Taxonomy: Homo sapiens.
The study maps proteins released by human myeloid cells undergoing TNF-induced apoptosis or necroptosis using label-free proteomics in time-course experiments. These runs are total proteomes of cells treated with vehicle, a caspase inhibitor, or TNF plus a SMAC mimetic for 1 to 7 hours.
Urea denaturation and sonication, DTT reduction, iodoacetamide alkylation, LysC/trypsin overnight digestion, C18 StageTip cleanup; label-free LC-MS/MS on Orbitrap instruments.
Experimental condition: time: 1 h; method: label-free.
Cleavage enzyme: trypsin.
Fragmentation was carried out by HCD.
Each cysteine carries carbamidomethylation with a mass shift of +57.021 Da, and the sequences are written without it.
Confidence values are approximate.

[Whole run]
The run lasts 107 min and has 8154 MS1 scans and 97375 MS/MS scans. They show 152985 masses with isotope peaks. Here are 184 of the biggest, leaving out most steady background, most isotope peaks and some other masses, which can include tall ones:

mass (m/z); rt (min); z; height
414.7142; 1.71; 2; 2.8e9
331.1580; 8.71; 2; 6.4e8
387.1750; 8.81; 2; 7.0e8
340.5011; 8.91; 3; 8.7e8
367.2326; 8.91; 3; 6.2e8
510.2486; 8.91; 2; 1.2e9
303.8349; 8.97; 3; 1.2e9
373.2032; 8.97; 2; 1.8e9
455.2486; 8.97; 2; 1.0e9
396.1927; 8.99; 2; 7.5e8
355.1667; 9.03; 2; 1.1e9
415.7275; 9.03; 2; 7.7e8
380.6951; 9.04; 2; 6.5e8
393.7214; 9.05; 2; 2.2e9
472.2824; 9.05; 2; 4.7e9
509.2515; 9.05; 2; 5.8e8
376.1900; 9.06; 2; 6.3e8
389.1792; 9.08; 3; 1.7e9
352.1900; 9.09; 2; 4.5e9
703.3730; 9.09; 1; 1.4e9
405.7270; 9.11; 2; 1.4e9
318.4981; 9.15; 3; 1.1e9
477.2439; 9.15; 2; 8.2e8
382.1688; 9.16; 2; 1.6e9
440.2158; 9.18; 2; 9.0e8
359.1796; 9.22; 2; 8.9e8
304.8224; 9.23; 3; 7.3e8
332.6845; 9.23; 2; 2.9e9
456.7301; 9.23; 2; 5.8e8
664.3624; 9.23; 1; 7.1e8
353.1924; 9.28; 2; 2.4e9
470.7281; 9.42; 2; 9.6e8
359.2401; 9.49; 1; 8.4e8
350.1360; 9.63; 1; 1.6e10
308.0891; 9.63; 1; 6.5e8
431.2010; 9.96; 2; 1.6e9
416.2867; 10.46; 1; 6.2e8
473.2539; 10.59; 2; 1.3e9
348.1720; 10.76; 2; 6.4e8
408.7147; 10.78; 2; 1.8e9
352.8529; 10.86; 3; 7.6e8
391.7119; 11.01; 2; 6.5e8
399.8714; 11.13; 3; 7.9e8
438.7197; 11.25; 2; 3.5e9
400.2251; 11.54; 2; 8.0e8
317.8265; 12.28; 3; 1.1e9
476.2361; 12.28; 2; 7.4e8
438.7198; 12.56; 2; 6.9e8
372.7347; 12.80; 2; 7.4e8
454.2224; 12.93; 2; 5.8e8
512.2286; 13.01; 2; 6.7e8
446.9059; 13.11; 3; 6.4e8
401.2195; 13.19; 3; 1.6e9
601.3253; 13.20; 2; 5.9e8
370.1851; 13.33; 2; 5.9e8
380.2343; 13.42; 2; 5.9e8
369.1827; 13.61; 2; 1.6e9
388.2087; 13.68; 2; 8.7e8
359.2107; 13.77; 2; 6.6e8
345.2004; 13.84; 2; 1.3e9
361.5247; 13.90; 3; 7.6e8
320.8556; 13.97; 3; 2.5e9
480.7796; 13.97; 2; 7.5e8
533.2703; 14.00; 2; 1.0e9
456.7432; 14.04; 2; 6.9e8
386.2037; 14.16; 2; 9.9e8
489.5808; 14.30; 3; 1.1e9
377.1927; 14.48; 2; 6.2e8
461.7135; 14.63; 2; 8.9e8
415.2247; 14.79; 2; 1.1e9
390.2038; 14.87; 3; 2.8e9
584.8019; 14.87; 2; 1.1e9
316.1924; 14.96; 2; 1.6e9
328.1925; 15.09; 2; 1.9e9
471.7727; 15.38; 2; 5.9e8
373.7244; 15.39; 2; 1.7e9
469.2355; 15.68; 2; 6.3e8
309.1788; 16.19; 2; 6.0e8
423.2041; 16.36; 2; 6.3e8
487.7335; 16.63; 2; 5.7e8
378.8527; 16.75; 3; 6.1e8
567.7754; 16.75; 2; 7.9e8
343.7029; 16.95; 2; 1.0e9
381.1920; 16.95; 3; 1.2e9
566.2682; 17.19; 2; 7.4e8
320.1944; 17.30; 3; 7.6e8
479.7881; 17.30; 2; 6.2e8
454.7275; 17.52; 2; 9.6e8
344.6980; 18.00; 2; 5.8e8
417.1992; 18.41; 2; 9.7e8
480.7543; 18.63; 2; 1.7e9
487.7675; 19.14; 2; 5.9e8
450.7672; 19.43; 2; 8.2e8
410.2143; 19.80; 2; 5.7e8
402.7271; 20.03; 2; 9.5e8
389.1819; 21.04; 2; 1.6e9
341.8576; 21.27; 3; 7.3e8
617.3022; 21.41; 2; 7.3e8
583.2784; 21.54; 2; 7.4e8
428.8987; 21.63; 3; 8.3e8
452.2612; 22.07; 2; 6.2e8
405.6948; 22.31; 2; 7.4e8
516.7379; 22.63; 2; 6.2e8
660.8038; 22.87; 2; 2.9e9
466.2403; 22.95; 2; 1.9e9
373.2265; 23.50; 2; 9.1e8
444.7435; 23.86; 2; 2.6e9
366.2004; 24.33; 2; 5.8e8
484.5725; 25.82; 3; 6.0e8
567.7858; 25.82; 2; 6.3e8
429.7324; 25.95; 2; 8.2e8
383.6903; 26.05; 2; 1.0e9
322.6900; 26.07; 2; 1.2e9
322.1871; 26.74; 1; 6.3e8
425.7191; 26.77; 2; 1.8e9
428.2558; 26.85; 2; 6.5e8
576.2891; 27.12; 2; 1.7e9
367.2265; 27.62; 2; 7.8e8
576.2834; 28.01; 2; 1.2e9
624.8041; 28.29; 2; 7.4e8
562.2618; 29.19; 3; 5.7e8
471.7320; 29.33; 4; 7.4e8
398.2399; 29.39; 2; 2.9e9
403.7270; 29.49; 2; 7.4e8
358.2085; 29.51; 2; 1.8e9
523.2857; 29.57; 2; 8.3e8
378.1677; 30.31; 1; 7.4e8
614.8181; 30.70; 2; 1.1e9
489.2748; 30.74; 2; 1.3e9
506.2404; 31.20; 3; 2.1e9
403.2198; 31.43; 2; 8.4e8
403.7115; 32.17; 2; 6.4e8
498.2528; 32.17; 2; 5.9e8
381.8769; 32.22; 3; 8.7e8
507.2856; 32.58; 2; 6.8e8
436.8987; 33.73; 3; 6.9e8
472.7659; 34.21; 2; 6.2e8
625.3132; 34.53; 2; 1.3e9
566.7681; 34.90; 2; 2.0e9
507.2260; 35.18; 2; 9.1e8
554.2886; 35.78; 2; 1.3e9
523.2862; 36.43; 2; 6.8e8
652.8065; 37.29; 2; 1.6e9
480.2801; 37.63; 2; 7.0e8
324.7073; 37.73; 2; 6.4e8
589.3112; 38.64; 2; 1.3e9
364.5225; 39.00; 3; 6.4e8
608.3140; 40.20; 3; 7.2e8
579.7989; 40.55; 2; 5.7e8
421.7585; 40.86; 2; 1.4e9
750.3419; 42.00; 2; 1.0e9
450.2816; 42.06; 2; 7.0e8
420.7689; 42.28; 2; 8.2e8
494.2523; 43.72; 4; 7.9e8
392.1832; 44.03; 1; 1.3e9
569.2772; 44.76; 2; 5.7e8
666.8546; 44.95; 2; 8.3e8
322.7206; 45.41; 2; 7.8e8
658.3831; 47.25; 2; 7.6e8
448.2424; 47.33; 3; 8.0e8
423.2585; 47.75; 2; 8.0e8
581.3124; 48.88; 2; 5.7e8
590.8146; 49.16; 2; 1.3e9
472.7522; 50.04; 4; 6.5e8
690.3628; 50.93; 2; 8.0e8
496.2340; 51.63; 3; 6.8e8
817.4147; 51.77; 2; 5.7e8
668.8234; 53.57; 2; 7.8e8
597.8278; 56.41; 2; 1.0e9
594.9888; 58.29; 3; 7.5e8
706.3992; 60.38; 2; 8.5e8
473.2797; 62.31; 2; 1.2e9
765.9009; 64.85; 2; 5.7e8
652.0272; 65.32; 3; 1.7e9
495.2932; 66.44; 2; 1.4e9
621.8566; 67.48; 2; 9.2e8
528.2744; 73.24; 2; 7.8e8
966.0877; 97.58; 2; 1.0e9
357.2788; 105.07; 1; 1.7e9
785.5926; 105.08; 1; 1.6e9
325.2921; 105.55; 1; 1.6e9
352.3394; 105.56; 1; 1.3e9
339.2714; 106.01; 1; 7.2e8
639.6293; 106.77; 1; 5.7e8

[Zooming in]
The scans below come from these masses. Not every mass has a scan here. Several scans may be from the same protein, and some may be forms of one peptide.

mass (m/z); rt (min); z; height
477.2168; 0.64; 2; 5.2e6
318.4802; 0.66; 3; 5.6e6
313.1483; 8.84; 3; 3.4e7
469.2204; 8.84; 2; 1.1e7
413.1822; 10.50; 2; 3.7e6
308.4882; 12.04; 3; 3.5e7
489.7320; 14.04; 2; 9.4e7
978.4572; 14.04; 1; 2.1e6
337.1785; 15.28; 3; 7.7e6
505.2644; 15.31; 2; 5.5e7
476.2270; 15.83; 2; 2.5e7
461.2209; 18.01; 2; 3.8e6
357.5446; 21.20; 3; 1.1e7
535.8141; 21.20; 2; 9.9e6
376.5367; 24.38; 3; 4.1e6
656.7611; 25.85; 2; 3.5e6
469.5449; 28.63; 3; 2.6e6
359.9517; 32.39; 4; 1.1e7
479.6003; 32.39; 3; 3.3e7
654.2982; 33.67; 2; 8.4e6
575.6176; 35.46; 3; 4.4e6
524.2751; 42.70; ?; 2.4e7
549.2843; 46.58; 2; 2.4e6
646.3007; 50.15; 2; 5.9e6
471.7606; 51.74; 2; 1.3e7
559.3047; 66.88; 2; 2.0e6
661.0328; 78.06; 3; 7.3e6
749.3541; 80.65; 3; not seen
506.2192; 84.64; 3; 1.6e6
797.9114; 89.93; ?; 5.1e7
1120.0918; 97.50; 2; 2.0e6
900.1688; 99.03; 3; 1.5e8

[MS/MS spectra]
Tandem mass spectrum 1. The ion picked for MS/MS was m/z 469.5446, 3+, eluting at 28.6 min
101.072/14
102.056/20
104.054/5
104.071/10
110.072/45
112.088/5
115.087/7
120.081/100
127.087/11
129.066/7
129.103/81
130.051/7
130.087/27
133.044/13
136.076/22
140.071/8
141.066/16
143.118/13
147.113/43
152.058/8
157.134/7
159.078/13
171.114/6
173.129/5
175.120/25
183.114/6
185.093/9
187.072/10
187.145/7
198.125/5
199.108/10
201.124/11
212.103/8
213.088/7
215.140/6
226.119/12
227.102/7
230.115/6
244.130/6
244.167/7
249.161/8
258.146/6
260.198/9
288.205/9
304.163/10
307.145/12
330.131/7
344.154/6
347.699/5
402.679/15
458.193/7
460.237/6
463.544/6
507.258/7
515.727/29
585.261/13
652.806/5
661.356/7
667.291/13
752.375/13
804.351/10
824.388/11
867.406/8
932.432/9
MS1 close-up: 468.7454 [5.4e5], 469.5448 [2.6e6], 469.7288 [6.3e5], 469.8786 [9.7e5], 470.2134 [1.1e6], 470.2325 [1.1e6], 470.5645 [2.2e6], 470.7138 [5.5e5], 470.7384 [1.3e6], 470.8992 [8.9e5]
Ions assigned: 101.072 a1, 102.056 imm. E, 110.072 imm. H, 120.081 imm. F, 129.103 y1-18, 130.087 y1-17, 133.044 imm. C(cam), 147.113 y1, 173.129 internal SL-28, 183.114 internal SL-18, 199.108 internal PE-28, 201.124 internal SL, 212.103 b2-18, 213.088 b2-17, 227.102 internal PE, 230.115 b2, 307.145 y2, 344.154 y8(3+), 402.679 y6(2+), 458.193 y7-18(2+), 463.544 prec-18(3+), 507.258 y4, 515.727 y8(2+), 667.291 y5, 804.351 y6
Potential peptides:
1) QTFPEHCSLCK, probability 99%
Source protein: General transcription factor 3C polypeptide 4 (GTF3C4, Q9UKN8)

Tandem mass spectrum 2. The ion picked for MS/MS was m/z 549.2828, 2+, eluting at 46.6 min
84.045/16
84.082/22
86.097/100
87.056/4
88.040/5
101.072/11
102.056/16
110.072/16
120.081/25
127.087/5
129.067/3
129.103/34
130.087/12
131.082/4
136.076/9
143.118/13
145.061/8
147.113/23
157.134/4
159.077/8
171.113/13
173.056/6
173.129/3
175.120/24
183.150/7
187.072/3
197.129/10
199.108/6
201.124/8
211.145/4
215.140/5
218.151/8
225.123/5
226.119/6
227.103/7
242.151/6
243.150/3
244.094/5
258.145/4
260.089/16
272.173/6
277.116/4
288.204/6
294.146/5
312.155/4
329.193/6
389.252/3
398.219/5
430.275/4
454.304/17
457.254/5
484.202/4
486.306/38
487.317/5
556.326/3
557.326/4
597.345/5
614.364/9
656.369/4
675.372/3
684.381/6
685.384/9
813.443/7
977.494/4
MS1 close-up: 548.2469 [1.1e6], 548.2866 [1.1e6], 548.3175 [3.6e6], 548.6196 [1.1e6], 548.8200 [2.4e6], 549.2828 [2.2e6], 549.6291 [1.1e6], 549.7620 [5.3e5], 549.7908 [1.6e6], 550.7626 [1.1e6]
Ions assigned: 84.045 a1, 86.097 imm. L/I, 88.040 imm. D, 101.072 imm. Q, 175.120 y1, 197.129 a2, 225.123 b2, 258.145 internal LSG, 260.089 internal SGD, 288.204 y2, 294.146 b3-18, 312.155 b3, 389.252 y3, 484.202 b5, 486.306 y4, 597.345 y5-17, 614.364 y5
Potential peptides:
1) (-17.03)-QLSGDQPTIR, probability 99%
Source protein: Calcineurin B homologous protein 3 (TESC, Q96BS2)

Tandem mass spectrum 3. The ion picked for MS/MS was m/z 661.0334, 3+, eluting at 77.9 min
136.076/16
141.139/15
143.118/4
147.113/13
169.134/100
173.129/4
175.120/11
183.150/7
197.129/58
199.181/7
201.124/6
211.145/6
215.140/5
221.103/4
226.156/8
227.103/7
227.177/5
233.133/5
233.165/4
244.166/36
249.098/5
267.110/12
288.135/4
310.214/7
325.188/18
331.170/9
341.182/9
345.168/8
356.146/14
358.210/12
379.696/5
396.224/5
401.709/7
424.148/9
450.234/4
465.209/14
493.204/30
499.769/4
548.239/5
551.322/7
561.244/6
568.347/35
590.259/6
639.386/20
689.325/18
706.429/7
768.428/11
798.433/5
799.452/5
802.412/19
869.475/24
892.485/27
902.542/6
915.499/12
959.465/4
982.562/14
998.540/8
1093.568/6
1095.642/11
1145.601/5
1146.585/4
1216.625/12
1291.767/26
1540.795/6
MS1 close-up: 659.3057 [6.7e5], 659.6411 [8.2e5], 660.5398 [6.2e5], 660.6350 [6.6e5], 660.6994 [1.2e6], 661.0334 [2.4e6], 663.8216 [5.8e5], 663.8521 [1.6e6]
Ions assigned: -
Potential peptides: none found

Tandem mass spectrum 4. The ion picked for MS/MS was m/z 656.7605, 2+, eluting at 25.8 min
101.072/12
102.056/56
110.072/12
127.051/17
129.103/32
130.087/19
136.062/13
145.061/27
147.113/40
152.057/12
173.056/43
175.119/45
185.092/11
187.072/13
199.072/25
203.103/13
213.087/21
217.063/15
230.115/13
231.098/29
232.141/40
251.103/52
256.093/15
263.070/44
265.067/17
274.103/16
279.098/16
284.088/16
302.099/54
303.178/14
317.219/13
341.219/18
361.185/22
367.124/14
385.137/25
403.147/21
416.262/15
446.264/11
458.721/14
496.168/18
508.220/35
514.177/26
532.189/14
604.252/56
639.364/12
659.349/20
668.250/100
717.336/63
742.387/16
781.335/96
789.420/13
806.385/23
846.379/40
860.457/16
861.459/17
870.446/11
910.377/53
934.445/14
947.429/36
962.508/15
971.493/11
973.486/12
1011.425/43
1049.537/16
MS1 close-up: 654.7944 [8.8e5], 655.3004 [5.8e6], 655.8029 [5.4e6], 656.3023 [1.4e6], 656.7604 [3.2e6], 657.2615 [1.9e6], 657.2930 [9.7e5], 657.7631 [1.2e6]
Ions assigned: 102.056 imm. E, 145.061 a2, 173.056 b2, 175.119 y1, 187.072 internal GE, 203.103 internal ET-28, 213.087 internal ET-18, 231.098 internal ET, 232.141 y2, 274.103 a3, 284.088 b3-18, 302.099 b3, 361.185 y3, 385.137 b4-18, 403.147 b4, 508.220 y4, 514.177 b5-18, 532.189 b5, 604.252 y5-64, 668.250 y5, 717.336 y6-64, 781.335 y6, 846.379 y7-64, 910.377 y7, 947.429 y8-64, 1011.425 y8
Potential peptides:
1) N(+0.98)GETELCM(+15.99)EGR, probability 99%
Source protein: Activator of 90 kDa heat shock protein ATPase homolog 1 (AHSA1, O95433)

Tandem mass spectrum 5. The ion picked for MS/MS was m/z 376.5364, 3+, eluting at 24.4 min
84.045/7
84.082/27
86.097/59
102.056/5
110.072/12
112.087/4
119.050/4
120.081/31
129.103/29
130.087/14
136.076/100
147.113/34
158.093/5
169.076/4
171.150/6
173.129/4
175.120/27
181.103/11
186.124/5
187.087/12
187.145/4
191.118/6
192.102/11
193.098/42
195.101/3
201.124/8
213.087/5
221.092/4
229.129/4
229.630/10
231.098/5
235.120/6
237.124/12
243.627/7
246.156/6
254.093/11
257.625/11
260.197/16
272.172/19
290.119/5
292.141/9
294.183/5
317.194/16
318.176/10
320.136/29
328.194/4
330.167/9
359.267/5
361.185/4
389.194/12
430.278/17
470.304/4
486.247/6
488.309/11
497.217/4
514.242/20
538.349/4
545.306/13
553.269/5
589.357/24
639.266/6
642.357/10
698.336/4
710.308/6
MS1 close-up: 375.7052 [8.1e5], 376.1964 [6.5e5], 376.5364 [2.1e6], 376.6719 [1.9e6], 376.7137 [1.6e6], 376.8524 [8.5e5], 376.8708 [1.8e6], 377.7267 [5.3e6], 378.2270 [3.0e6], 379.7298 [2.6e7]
Ions assigned: 86.097 imm. L/I, 110.072 imm. H, 112.087 imm. R-17, 158.093 y1-17, 175.120 y1, 195.101 b4(2+), 229.129 y2-17, 235.120 b2, 243.627 b5(2+), 246.156 y2, 292.141 b3, 317.194 y3, 389.194 b4, 430.278 y4, 486.247 b5, 545.306 y5, 642.357 y6
Potential peptides:
1) PHGPPPDLAAR, probability 99%
Source protein: UDP-N-acetylhexosamine pyrophosphorylase-like protein 1 (UAP1L1, Q3KQV9)

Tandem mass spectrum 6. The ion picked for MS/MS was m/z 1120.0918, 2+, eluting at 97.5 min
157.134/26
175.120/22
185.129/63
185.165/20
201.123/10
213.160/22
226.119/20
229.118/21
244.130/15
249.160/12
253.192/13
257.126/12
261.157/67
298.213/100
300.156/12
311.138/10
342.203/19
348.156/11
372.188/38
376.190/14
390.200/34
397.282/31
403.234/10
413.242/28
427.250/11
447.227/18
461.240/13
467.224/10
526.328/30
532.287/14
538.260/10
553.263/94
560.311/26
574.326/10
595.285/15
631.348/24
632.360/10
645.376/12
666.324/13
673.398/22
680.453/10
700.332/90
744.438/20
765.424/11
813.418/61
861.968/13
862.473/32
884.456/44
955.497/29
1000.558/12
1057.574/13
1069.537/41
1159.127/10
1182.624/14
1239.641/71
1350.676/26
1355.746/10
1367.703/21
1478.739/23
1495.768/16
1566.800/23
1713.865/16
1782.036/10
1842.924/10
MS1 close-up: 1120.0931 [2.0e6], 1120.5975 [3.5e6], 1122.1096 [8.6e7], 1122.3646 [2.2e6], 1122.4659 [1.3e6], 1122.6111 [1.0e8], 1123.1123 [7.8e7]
Ions assigned: 157.134 a2, 185.129 b2, 185.165 internal IV-28, 201.123 internal VE-28, 213.160 internal IV, 229.118 internal VE, 244.130 y2-17, 257.126 internal QQ, 261.157 y2, 298.213 b3, 311.138 internal FY, 342.203 internal IVE, 348.156 internal EFA, 372.188 y3-18, 376.190 internal VEF, 390.200 y3, 397.282 b4, 403.234 internal AALF, 447.227 internal VEFA, 526.328 b5, 553.263 y4, 673.398 b6, 700.332 y5, 744.438 b7, 813.418 y6, 884.456 y7, 955.497 y8, 1000.558 b9, 1057.574 b10, 1069.537 y9, 1182.624 y10, 1239.641 y11, 1350.676 y12-17, 1355.746 b13, 1367.703 y12, 1478.739 y13-17, 1495.768 y13, 1566.800 y14, 1713.865 y15, 1842.924 y16
Potential peptides:
1) AIIVEFAQQGLNAALFYENK, probability 99%
Source protein: Eukaryotic translation initiation factor 5B (EIF5B, O60841)

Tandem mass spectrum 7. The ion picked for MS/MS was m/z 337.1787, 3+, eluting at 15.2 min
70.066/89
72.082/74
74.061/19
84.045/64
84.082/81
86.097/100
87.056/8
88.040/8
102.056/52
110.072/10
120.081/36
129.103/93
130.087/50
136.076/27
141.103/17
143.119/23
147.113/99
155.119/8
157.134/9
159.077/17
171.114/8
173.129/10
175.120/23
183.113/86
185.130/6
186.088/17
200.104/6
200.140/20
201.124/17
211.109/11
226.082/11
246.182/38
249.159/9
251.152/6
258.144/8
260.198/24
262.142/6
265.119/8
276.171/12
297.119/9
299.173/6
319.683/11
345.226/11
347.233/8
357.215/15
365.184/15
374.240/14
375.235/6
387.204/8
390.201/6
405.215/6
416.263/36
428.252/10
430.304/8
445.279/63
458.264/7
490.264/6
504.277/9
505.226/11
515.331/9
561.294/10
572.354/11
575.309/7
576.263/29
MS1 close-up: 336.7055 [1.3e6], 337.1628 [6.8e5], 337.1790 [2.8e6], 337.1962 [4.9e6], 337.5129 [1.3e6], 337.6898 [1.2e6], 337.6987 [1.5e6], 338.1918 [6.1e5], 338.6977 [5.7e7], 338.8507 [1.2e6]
Ions assigned: 72.082 imm. V, 74.061 y1(2+), 84.045 imm. E-18, 84.082 imm. K-17, 102.056 imm. E, 120.081 imm. F, 129.103 y1-18, 130.087 y1-17, 147.113 y1, 246.182 y2, 276.171 b2, 347.233 y3, 387.204 b3-18, 405.215 b3, 458.264 y4-18
Potential peptides:
1) KFEEETVK, probability 95%
Source protein: Eukaryotic translation initiation factor 5B (EIF5B, O60841)

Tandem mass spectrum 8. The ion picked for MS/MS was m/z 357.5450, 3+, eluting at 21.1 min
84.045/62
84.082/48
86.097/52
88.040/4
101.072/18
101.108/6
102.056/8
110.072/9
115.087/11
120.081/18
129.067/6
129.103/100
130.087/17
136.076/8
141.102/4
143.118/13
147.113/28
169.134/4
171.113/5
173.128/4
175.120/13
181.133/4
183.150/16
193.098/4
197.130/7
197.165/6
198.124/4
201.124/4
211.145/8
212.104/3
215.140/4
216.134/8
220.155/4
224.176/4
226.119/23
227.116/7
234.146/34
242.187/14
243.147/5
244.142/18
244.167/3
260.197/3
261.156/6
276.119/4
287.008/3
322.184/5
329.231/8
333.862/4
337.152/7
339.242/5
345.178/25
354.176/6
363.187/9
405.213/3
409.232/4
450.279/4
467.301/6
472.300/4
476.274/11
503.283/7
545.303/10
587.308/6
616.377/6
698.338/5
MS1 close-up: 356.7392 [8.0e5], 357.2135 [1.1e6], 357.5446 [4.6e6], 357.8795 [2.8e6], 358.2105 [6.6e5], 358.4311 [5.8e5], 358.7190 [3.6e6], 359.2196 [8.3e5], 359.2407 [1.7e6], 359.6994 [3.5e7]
Ions assigned: 84.045 imm. E-18, 84.082 imm. K-17, 86.097 imm. L/I, 101.072 imm. Q, 101.108 a1, 102.056 imm. E, 129.103 y1-18, 130.087 y1-17, 147.113 y1, 216.134 y2-18, 224.176 b2-18, 234.146 y2, 242.187 b2, 339.242 b3, 345.178 y3-18, 354.176 internal PQQ, 363.187 y3, 467.301 b4, 476.274 y4, 587.308 y5-17
Potential peptides:
1) KIPQQLESK, probability 99%
Source protein: Eukaryotic translation initiation factor 5B (EIF5B, O60841)

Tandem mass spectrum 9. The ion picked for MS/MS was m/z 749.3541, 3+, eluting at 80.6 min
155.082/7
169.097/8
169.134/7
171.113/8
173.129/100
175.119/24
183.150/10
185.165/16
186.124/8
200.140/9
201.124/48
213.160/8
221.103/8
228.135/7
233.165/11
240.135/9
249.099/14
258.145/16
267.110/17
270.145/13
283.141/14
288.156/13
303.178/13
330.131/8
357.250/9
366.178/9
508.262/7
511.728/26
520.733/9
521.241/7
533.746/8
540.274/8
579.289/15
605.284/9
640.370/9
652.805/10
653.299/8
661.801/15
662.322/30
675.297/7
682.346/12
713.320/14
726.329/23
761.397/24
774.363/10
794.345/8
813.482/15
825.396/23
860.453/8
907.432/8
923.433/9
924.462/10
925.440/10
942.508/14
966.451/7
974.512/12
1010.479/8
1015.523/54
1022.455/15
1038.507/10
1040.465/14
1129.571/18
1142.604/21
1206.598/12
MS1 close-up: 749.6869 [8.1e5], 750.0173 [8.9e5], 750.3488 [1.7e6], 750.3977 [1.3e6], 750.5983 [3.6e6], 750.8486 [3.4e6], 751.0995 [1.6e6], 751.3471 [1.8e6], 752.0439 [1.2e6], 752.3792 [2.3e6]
Ions assigned: 175.119 y1, 249.099 b2-18, 267.110 b2, 283.141 internal PAN, 303.178 y2, 366.178 internal HLD, 511.728 b8-18(2+), 520.733 b8(2+), 579.289 y4, 652.805 b11-18(2+), 661.801 b11(2+), 675.297 b5, 726.329 y5, 761.397 y6-64, 794.345 b6-18, 825.396 y6, 907.432 b7-18, 924.462 y7, 925.440 b7, 974.512 y8-64, 1022.455 b8-18, 1038.507 y8, 1040.465 b8, 1142.604 y10-64, 1206.598 y10
Potential peptides:
1) EHNFFHLDPANVVM(+15.99)FEQR, probability 99%
Source protein: UDP-N-acetylhexosamine pyrophosphorylase-like protein 1 (UAP1L1, Q3KQV9)

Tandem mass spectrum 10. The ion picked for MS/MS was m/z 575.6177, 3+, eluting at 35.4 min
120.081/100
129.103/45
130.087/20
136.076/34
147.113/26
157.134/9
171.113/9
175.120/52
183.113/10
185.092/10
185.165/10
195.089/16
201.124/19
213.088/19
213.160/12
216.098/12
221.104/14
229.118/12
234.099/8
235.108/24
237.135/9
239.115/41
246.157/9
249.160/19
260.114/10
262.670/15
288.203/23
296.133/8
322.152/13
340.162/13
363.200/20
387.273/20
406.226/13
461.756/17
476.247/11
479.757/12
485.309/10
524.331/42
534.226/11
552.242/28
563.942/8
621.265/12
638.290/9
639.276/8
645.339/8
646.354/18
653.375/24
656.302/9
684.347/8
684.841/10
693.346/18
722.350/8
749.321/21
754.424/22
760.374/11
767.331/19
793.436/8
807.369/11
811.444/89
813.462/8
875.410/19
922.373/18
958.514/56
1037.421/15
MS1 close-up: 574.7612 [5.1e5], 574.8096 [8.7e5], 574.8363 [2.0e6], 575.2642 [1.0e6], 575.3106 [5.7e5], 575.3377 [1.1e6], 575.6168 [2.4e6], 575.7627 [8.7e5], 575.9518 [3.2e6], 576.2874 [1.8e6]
Ions assigned: 120.081 imm. F, 175.120 y1, 185.092 internal PD-28, 185.165 internal VL-28, 213.088 internal PD, 213.160 internal VL, 216.098 internal SQ, 221.104 b2-18, 237.135 internal HV, 239.115 b2, 262.670 y4(2+), 288.203 y2, 322.152 b3-18, 340.162 b3, 387.273 y3, 406.226 y7(2+), 479.757 y8(2+), 524.331 y4, 552.242 b5, 621.265 b6-18, 639.276 b6, 653.375 y5, 684.347 y12-18(2+), 693.346 y12(2+), 749.321 b7-18, 754.424 y6, 767.331 b7, 793.436 y7-18, 811.444 y7, 958.514 y8
Potential peptides:
1) HTTPDSQFGTEHVLR, probability 99%
Source protein: Extended synaptotagmin-1 (ESYT1, Q9BSJ8)

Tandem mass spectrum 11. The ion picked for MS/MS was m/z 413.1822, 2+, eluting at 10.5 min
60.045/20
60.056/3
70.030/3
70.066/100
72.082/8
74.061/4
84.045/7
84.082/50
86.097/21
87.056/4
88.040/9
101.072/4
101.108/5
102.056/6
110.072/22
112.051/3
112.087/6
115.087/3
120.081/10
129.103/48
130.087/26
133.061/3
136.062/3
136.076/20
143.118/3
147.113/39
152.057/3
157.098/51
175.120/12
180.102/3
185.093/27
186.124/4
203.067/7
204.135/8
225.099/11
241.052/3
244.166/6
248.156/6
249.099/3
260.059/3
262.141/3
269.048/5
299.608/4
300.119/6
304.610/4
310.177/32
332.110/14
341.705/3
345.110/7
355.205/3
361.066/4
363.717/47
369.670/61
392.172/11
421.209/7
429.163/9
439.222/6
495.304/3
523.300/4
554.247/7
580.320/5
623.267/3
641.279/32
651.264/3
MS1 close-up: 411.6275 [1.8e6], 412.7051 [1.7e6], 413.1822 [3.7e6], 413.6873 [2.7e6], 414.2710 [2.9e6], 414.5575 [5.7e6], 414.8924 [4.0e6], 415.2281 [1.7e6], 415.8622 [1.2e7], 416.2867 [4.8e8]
Ions assigned: 60.045 a1, 70.066 imm. P, 84.045 imm. E-18, 84.082 imm. K-17, 88.040 imm. D, 101.108 imm. K, 102.056 imm. E, 129.103 y1-18, 130.087 y1-17, 136.076 imm. Y, 147.113 y1, 157.098 a2, 185.093 b2, 203.067 internal SD, 300.119 internal PSD, 310.177 y2, 332.110 internal SDE, 369.670 y6(2+), 421.209 y3-18, 429.163 internal PSDE, 439.222 y3, 554.247 y4, 623.267 y5-18, 641.279 y5
Potential peptides:
1) SPSDEYK, probability 90%
Source protein: mRNA turnover protein 4 homolog (MRTO4, Q9UKD2)

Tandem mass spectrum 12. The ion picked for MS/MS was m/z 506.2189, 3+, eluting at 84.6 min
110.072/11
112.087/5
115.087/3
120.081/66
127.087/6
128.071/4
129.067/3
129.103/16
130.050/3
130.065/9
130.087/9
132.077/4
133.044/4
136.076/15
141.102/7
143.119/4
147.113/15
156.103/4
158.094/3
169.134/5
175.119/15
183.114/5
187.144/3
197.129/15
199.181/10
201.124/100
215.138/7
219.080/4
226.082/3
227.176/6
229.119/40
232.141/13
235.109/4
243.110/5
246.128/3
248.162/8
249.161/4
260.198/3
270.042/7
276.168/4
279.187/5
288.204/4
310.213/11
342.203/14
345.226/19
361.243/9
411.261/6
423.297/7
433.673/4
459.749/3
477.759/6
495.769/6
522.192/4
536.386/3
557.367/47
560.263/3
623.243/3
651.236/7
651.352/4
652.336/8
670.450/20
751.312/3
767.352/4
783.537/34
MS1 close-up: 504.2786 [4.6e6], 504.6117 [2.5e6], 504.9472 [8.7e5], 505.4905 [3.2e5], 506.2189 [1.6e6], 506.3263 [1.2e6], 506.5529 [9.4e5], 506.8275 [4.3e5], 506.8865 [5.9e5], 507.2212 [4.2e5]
Ions assigned: 112.087 imm. R-17, 120.081 imm. F, 133.044 imm. C(cam), 158.094 y1-17, 175.119 y1, 226.082 b2-17, 232.141 y2, 243.110 b2, 345.226 y3, 651.236 b5, 767.352 y6
Potential peptides:
1) NQLLEVDFCIGR plus an iron(III) ion in place of three protons (+52.911 Da), site not determined, probability 75%
2) other, probability 25%
Source protein: COP9 signalosome complex subunit 7b (COPS7B, Q9H9Q2), if the peptide is right

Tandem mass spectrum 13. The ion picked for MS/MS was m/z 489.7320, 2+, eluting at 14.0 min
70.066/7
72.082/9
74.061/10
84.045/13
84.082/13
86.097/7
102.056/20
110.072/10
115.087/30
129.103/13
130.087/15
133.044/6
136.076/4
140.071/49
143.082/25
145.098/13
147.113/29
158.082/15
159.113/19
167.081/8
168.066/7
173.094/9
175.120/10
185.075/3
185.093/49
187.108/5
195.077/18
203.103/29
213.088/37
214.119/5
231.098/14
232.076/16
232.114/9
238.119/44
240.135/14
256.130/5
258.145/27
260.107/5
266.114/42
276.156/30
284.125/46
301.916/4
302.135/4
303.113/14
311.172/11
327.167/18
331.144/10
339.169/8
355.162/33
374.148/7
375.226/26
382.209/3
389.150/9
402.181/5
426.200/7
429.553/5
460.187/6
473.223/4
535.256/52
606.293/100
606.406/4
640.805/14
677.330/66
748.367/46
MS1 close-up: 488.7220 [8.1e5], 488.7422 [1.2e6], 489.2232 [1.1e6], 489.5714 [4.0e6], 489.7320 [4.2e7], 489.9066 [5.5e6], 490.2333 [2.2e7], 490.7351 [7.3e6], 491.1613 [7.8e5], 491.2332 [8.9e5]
Ions assigned: 72.082 imm. V, 74.061 imm. T, 84.045 imm. E-18, 84.082 imm. K-17, 102.056 a1, 115.087 internal AA-28, 129.103 y1-18, 130.087 y1-17, 133.044 imm. C(cam), 143.082 internal AA, 145.098 internal TA-28, 147.113 y1, 173.094 internal TA, 203.103 a2, 213.088 b2-18, 214.119 internal AAA, 231.098 b2, 232.076 internal AC, 232.114 internal CV-28, 258.145 y2-18, 260.107 internal CV, 276.156 y2, 284.125 b3-18, 302.135 b3, 303.113 internal AAC, 331.144 internal ACV, 339.169 y6(2+), 355.162 b4-18, 374.148 internal AAAC, 375.226 y3, 389.150 internal CVE, 402.181 internal AACV, 426.200 b5-18, 460.187 internal ACVE, 535.256 y4, 606.293 y5, 677.330 y6, 748.367 y7
Potential peptides:
1) ETAAACVEK, probability 99%
Source protein: Translin (TSN, Q15631)

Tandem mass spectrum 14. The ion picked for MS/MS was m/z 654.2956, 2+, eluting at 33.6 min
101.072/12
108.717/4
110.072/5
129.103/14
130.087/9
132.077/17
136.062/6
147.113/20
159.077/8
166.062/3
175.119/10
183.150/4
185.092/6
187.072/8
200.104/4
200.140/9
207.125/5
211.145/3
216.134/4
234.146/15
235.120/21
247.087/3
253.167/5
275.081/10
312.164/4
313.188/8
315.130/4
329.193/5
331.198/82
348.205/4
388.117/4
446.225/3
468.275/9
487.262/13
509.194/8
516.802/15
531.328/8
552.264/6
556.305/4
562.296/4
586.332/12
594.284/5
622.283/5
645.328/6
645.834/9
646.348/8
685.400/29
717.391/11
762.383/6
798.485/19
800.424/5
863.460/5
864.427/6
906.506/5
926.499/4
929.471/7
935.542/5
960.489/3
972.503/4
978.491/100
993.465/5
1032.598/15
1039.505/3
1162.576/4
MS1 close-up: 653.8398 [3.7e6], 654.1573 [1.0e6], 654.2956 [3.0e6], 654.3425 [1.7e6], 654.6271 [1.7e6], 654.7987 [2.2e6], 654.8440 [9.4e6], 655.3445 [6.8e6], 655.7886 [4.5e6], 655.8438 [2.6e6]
Ions assigned: 101.072 imm. Q, 159.077 a2, 175.119 y1, 187.072 b2, 315.130 b3, 531.328 y5, 552.264 y10-18(2+), 646.348 y6, 717.391 y7, 800.424 y8-64, 864.427 y8, 929.471 y9-64, 993.465 y9
Potential peptides:
1) DAQEM(+15.99)ADSLGVR, probability 90%
Source protein: Eukaryotic translation initiation factor 5B (EIF5B, O60841)
Another precursor seems to contribute: NCPHIVVGTPGR [z=2] - 275.081 b2, 329.193 y3, 487.262 y5, 509.194 b4, 586.332 y6, 685.400 y7, 798.485 y8, 935.542 y9, 978.491 b9, 1032.598 y10

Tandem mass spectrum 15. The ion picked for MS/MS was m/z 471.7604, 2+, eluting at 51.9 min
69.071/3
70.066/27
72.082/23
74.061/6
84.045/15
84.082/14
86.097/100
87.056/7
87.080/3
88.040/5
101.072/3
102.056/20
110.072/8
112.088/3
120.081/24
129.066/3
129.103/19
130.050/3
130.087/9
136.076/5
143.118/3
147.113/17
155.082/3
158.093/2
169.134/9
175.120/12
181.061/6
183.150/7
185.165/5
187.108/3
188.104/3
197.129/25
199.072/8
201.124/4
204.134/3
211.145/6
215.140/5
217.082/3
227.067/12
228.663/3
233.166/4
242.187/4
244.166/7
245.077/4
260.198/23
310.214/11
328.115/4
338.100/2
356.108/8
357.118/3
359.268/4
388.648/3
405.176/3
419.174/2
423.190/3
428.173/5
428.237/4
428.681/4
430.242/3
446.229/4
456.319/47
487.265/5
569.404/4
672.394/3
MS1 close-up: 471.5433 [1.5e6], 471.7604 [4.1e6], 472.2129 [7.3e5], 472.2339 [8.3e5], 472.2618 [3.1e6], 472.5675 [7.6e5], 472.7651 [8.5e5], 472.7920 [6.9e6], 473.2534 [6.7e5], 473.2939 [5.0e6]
Ions assigned: 70.066 imm. P, 72.082 imm. V, 84.045 imm. E-18, 84.082 imm. K-17, 86.097 imm. L/I, 88.040 imm. D, 102.056 a1, 129.103 y1-18, 130.087 y1-17, 147.113 y1, 169.134 internal PV-28, 183.150 internal IP-28, 197.129 internal PV, 211.145 internal IP, 217.082 a2, 227.067 b2-18, 228.663 y4(2+), 242.187 y2-18, 245.077 b2, 260.198 y2, 310.214 internal IPV, 356.108 b3-18, 359.268 y3, 456.319 y4, 569.404 y5
Potential peptides:
1) EDEIPVLK, probability 99%
Source protein: Eukaryotic translation initiation factor 5B (EIF5B, O60841)

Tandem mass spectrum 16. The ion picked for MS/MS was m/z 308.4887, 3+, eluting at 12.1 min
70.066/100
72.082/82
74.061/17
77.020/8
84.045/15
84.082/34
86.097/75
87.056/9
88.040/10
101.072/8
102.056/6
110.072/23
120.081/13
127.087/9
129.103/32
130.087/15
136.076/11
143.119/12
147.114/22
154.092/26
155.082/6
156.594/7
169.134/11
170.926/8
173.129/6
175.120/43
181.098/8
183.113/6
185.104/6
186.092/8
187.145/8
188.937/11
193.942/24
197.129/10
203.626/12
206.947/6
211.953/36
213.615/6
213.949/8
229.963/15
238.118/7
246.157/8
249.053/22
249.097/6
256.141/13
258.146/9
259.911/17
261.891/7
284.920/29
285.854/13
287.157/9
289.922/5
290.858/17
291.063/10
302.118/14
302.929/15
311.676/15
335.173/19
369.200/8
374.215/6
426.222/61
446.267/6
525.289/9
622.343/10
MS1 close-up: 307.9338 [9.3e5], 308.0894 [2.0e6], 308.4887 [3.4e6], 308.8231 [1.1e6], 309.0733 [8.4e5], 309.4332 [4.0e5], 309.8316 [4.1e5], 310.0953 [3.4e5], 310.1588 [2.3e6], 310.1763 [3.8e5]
Ions assigned: 70.066 imm. P, 72.082 imm. V, 110.072 imm. H, 156.594 y2(2+), 175.120 y1, 185.104 y3(2+), 213.615 y4(2+), 238.118 b3-64, 287.157 prec-64(3+), 302.118 b3, 311.676 y6(2+), 335.173 b4-64, 369.200 y3, 426.222 y4, 525.289 y5, 622.343 y6
Potential peptides:
1) M(+15.99)GPPVGGHR, probability 99%
Source protein: Heterogeneous nuclear ribonucleoprotein L (HNRNPL, P14866)

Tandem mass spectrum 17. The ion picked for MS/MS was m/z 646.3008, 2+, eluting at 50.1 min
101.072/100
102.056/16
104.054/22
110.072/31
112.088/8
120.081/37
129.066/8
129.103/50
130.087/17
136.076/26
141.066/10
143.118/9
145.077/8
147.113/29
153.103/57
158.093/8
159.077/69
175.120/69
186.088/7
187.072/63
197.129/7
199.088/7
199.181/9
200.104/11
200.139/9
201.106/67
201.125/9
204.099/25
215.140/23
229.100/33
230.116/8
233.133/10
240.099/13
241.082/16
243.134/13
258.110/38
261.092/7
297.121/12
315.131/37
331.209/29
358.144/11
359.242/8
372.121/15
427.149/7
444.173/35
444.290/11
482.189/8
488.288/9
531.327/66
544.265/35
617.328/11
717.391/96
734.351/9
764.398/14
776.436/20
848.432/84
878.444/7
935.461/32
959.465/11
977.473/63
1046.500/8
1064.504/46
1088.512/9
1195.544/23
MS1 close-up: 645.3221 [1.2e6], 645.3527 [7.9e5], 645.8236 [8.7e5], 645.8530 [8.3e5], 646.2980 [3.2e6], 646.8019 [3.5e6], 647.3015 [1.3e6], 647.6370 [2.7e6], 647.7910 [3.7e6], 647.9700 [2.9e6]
Compared with scan 14, this peptide measures about 15.99 Da lighter. Recurring here: that scan's b2, b3, y1, y5 and y7. Moved by the same mass: that scan's y8 to 848.432, y9 to 977.473.
Ions assigned: 101.072 imm. Q, 102.056 imm. E, 104.054 imm. M, 112.088 imm. R-17, 158.093 y1-17, 159.077 a2, 175.120 y1, 187.072 b2, 200.104 internal AQ, 201.125 internal SL, 230.116 internal QE-28, 240.099 internal QE-18, 258.110 internal QE, 261.092 internal EM, 297.121 b3-18, 315.131 b3, 331.209 y3, 427.149 b4-17, 444.173 b4, 444.290 y4, 531.327 y5, 544.265 y10-18(2+), 717.391 y7, 848.432 y8, 959.465 y9-18, 977.473 y9, 1088.512 y10-17
Potential peptides:
1) DAQEMADSLGVR, probability 99%
Source protein: Eukaryotic translation initiation factor 5B (EIF5B, O60841)

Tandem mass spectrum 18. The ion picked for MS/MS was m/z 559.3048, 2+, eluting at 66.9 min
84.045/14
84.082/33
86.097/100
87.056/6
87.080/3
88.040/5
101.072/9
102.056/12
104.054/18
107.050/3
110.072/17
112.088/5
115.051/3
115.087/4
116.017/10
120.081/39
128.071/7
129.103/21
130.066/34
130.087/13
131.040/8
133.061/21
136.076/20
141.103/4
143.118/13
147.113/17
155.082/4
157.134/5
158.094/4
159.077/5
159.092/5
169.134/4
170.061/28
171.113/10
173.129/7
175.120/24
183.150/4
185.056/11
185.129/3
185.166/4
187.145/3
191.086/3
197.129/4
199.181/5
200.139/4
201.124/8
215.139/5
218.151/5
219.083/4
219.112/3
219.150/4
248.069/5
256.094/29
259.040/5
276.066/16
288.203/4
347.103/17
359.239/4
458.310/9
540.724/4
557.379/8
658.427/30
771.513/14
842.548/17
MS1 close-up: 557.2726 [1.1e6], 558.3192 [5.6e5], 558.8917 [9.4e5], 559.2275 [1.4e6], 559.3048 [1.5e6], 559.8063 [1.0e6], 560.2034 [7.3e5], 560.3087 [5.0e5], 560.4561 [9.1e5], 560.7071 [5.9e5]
Ions assigned: 86.097 imm. L/I, 88.040 a1, 112.088 imm. R-17, 158.094 y1-17, 175.120 y1, 248.069 a2, 276.066 b2, 288.203 y2, 347.103 b3, 359.239 y3, 458.310 y4, 557.379 y5, 658.427 y6, 771.513 y7, 842.548 y8
Potential peptides:
1) DCALTVVALR, probability 99%
Source protein: Deubiquitinase OTUD6B (OTUD6B, Q8N6M0)

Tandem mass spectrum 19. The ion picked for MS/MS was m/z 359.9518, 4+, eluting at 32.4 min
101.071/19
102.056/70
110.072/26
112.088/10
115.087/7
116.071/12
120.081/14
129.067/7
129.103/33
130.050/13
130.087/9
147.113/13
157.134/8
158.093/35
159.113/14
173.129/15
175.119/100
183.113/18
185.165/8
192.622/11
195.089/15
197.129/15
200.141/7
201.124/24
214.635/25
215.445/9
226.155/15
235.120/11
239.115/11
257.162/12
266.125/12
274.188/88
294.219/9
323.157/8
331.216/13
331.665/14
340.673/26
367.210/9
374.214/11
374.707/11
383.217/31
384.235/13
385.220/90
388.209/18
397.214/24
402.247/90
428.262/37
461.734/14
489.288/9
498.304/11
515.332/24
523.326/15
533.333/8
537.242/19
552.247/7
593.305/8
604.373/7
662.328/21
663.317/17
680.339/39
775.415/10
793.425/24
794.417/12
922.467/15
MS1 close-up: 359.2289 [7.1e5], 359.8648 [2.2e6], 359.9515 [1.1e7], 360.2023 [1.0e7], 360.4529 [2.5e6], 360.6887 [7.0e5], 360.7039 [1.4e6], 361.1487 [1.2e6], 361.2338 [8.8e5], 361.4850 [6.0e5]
Ions assigned: 101.071 imm. Q, 102.056 imm. E, 110.072 imm. H, 112.088 imm. R-17, 158.093 y1-17, 173.129 internal SL-28, 175.119 y1, 183.113 internal SL-18, 201.124 internal SL, 226.155 b2, 235.120 internal PH, 239.115 internal HT, 257.162 y2-17, 274.188 y2, 331.665 b6-18(2+), 340.673 b6(2+), 384.235 y3-18, 385.220 y3-17, 388.209 b7-18(2+), 397.214 b7(2+), 402.247 y3, 461.734 b8(2+), 498.304 y4-17, 515.332 y4, 552.247 internal PHTES, 593.305 b5, 662.328 b6-18, 663.317 b6-17, 680.339 b6, 775.415 b7-18, 793.425 b7, 922.467 b8
Potential peptides:
1) KPHTESLELQVR, probability 99%
Source protein: Extended synaptotagmin-1 (ESYT1, Q9BSJ8)

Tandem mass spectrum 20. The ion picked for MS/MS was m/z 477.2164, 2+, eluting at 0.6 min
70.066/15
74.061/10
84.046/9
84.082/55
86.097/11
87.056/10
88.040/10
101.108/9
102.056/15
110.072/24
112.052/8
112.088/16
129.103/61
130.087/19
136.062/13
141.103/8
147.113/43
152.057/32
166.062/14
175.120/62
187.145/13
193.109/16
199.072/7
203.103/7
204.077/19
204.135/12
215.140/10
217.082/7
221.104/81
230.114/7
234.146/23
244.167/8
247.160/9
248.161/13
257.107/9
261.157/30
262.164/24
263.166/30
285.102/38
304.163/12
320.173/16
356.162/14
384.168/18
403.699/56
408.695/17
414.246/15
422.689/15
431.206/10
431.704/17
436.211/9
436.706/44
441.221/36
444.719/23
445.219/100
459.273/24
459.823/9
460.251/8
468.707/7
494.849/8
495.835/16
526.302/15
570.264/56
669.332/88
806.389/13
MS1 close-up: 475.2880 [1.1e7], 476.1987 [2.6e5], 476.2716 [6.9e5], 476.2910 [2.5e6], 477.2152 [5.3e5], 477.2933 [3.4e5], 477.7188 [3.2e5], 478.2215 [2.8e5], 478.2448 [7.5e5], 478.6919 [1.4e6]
Ions assigned: 84.046 imm. E-18, 102.056 imm. E, 110.072 imm. H, 112.088 imm. R-17, 175.120 y1, 221.104 b2-64, 257.107 b4(2+), 285.102 b2, 304.163 y2, 320.173 b3-64, 384.168 b3, 403.699 y6(2+), 441.221 y3, 445.219 prec-64(2+), 468.707 prec-17(2+), 570.264 y4, 669.332 y5, 806.389 y6
Potential peptides:
1) M(+15.99)HVEHER, probability 99%
Source protein: Scaffold attachment factor B1 (SAFB, Q15424)

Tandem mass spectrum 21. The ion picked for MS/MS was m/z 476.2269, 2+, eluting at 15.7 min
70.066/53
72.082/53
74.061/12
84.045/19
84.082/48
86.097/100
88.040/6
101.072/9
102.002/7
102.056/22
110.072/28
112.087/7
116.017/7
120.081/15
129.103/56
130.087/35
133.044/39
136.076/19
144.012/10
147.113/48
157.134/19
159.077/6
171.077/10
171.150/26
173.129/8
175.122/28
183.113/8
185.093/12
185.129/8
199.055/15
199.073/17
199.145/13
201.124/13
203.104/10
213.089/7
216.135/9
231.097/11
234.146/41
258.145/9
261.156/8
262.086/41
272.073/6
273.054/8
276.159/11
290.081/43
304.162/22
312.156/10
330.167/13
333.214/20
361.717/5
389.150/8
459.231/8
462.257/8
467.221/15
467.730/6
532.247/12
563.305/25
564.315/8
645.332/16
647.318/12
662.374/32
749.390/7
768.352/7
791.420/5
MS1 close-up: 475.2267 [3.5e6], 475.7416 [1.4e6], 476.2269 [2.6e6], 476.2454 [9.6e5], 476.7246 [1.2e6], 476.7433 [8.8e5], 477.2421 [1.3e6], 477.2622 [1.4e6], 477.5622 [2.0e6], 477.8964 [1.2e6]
Ions assigned: 72.082 imm. V, 74.061 imm. T, 84.045 imm. E-18, 84.082 imm. K-17, 102.056 imm. E, 129.103 y1-18, 130.087 y1-17, 133.044 a1, 147.113 y1, 216.135 y2-18, 234.146 y2, 262.086 a2, 272.073 b2-18, 290.081 b2, 312.156 internal EVT-18, 330.167 internal EVT, 333.214 y3, 389.150 b3, 462.257 y4, 467.221 prec-18(2+), 563.305 y5, 662.374 y6, 791.420 y7
Potential peptides:
1) CEVTEVSK, probability 99%
Source protein: Activator of 90 kDa heat shock protein ATPase homolog 1 (AHSA1, O95433)

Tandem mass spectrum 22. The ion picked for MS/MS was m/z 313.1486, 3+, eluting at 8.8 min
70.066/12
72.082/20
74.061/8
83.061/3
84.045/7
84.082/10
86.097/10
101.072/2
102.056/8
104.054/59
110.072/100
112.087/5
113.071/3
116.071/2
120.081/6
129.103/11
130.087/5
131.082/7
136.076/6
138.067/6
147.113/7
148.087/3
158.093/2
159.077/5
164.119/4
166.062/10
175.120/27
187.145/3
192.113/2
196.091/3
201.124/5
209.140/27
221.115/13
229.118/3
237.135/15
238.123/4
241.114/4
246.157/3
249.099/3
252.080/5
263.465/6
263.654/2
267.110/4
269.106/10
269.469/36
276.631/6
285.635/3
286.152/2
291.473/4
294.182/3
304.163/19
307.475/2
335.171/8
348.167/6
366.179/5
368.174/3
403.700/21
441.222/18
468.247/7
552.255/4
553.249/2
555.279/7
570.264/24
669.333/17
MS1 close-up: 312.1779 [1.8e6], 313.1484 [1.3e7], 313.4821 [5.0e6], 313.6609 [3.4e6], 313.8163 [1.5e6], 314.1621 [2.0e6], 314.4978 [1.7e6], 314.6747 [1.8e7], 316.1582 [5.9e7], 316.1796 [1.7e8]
Against scan 20, this peptide measures about 15.99 Da lighter. The peaks in common include scan 20's y1, y2, y3, y4, y5 and y6(2+). Moved by the same mass: scan 20's b2 to 269.106, b3 to 368.174.
Ions assigned: 72.082 imm. V, 84.045 imm. E-18, 102.056 imm. E, 104.054 imm. M, 110.072 imm. H, 112.087 imm. R-17, 158.093 y1-17, 175.120 y1, 201.124 internal VE-28, 209.140 internal HV-28, 221.115 y3(2+), 229.118 internal VE, 237.135 internal HV, 241.114 a2, 249.099 internal EH-18, 267.110 internal EH, 269.106 b2, 269.469 y6(3+), 276.631 y4-18(2+), 285.635 y4(2+), 286.152 y2-18, 304.163 y2, 307.475 prec-17(3+), 335.171 y5(2+), 348.167 internal HVE-18, 366.179 internal HVE, 368.174 b3, 403.700 y6(2+), 441.222 y3, 552.255 y4-18, 570.264 y4, 669.333 y5
Potential peptides:
1) MHVEHER, probability 99%
Source protein: Scaffold attachment factor B1 (SAFB, Q15424)

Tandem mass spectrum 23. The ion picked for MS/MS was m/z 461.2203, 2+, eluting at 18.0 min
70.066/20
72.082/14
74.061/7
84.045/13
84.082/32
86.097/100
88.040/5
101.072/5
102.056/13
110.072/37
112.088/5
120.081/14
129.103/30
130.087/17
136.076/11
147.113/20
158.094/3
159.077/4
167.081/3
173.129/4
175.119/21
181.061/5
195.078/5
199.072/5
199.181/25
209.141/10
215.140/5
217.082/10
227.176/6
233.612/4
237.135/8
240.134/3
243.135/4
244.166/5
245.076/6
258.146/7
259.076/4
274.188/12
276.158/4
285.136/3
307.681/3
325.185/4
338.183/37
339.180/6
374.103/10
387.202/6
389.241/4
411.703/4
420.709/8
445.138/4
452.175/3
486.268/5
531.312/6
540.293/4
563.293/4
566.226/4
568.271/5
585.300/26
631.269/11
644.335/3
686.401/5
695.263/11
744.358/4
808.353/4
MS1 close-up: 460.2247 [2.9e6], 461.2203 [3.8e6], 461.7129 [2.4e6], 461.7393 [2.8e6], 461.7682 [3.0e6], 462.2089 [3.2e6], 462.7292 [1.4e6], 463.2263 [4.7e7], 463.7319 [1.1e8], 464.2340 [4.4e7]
Ions assigned: 84.045 imm. E-18, 86.097 imm. L/I, 88.040 imm. D, 102.056 imm. E, 112.088 imm. R-17, 158.094 y1-17, 175.119 y1, 199.181 a2, 227.176 b2, 387.202 y3-64, 566.226 y4, 631.269 y5-64, 695.263 y5, 744.358 y6-64, 808.353 y6
Potential peptides:
1) ILEDM(+15.99)ER, probability 95%
Source protein: UDP-N-acetylhexosamine pyrophosphorylase-like protein 1 (UAP1L1, Q3KQV9)

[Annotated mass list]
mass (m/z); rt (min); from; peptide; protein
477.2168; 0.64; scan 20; M(+15.99)HVEHER; SAFB
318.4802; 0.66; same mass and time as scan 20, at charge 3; M(+15.99)HVEHER; SAFB
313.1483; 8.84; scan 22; MHVEHER; SAFB
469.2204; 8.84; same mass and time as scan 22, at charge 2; MHVEHER; SAFB
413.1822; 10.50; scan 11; SPSDEYK; MRTO4
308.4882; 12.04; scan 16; M(+15.99)GPPVGGHR; HNRNPL
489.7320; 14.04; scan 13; ETAAACVEK; TSN
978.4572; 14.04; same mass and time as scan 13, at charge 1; ETAAACVEK; TSN
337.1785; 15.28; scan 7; KFEEETVK; EIF5B
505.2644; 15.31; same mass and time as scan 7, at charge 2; KFEEETVK; EIF5B
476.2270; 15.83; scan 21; CEVTEVSK; AHSA1
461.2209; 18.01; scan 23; ILEDM(+15.99)ER; UAP1L1
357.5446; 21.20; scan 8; KIPQQLESK; EIF5B
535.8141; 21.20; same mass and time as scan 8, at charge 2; KIPQQLESK; EIF5B
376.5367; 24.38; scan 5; PHGPPPDLAAR; UAP1L1
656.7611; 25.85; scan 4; N(+0.98)GETELCM(+15.99)EGR; AHSA1
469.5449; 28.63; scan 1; QTFPEHCSLCK; GTF3C4
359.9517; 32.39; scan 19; KPHTESLELQVR; ESYT1
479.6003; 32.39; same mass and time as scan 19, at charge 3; KPHTESLELQVR; ESYT1
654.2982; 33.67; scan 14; DAQEM(+15.99)ADSLGVR; EIF5B
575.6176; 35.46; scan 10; HTTPDSQFGTEHVLR; ESYT1
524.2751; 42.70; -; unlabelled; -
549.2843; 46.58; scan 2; (-17.03)-QLSGDQPTIR; TESC
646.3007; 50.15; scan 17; DAQEMADSLGVR; EIF5B
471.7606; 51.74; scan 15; EDEIPVLK; EIF5B
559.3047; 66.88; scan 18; DCALTVVALR; OTUD6B
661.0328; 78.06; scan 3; unlabelled; -
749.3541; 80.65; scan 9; EHNFFHLDPANVVM(+15.99)FEQR; UAP1L1
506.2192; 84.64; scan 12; NQLLEVDFCIGR + an iron(III) ion in place of three protons (+52.911 Da) (site open) (uncertain); COPS7B, if the peptide is right
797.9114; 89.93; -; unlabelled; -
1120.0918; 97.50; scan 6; AIIVEFAQQGLNAALFYENK; EIF5B
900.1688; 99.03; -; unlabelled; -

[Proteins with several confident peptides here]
- Scans 4 and 21: 2 peptides of Activator of 90 kDa heat shock protein ATPase homolog 1 (AHSA1, O95433). These scans cover residues 56-63 and 295-305 of its 338 residues.
- Scans 5, 9 and 23: 3 peptides of UDP-N-acetylhexosamine pyrophosphorylase-like protein 1 (UAP1L1, Q3KQV9). These scans cover residues 60-70, 183-200 and 238-244 of its 507 residues.
- Scans 6, 7, 8, 14, 15 and 17: 5 peptides of Eukaryotic translation initiation factor 5B (EIF5B, O60841). These scans cover residues 275-282, 453-461, 793-812, 953-960 and 1044-1055 of its 1220 residues.
- Scans 10 and 19: 2 peptides of Extended synaptotagmin-1 (ESYT1, Q9BSJ8). These scans cover residues 636-650 and 855-866 of its 1104 residues.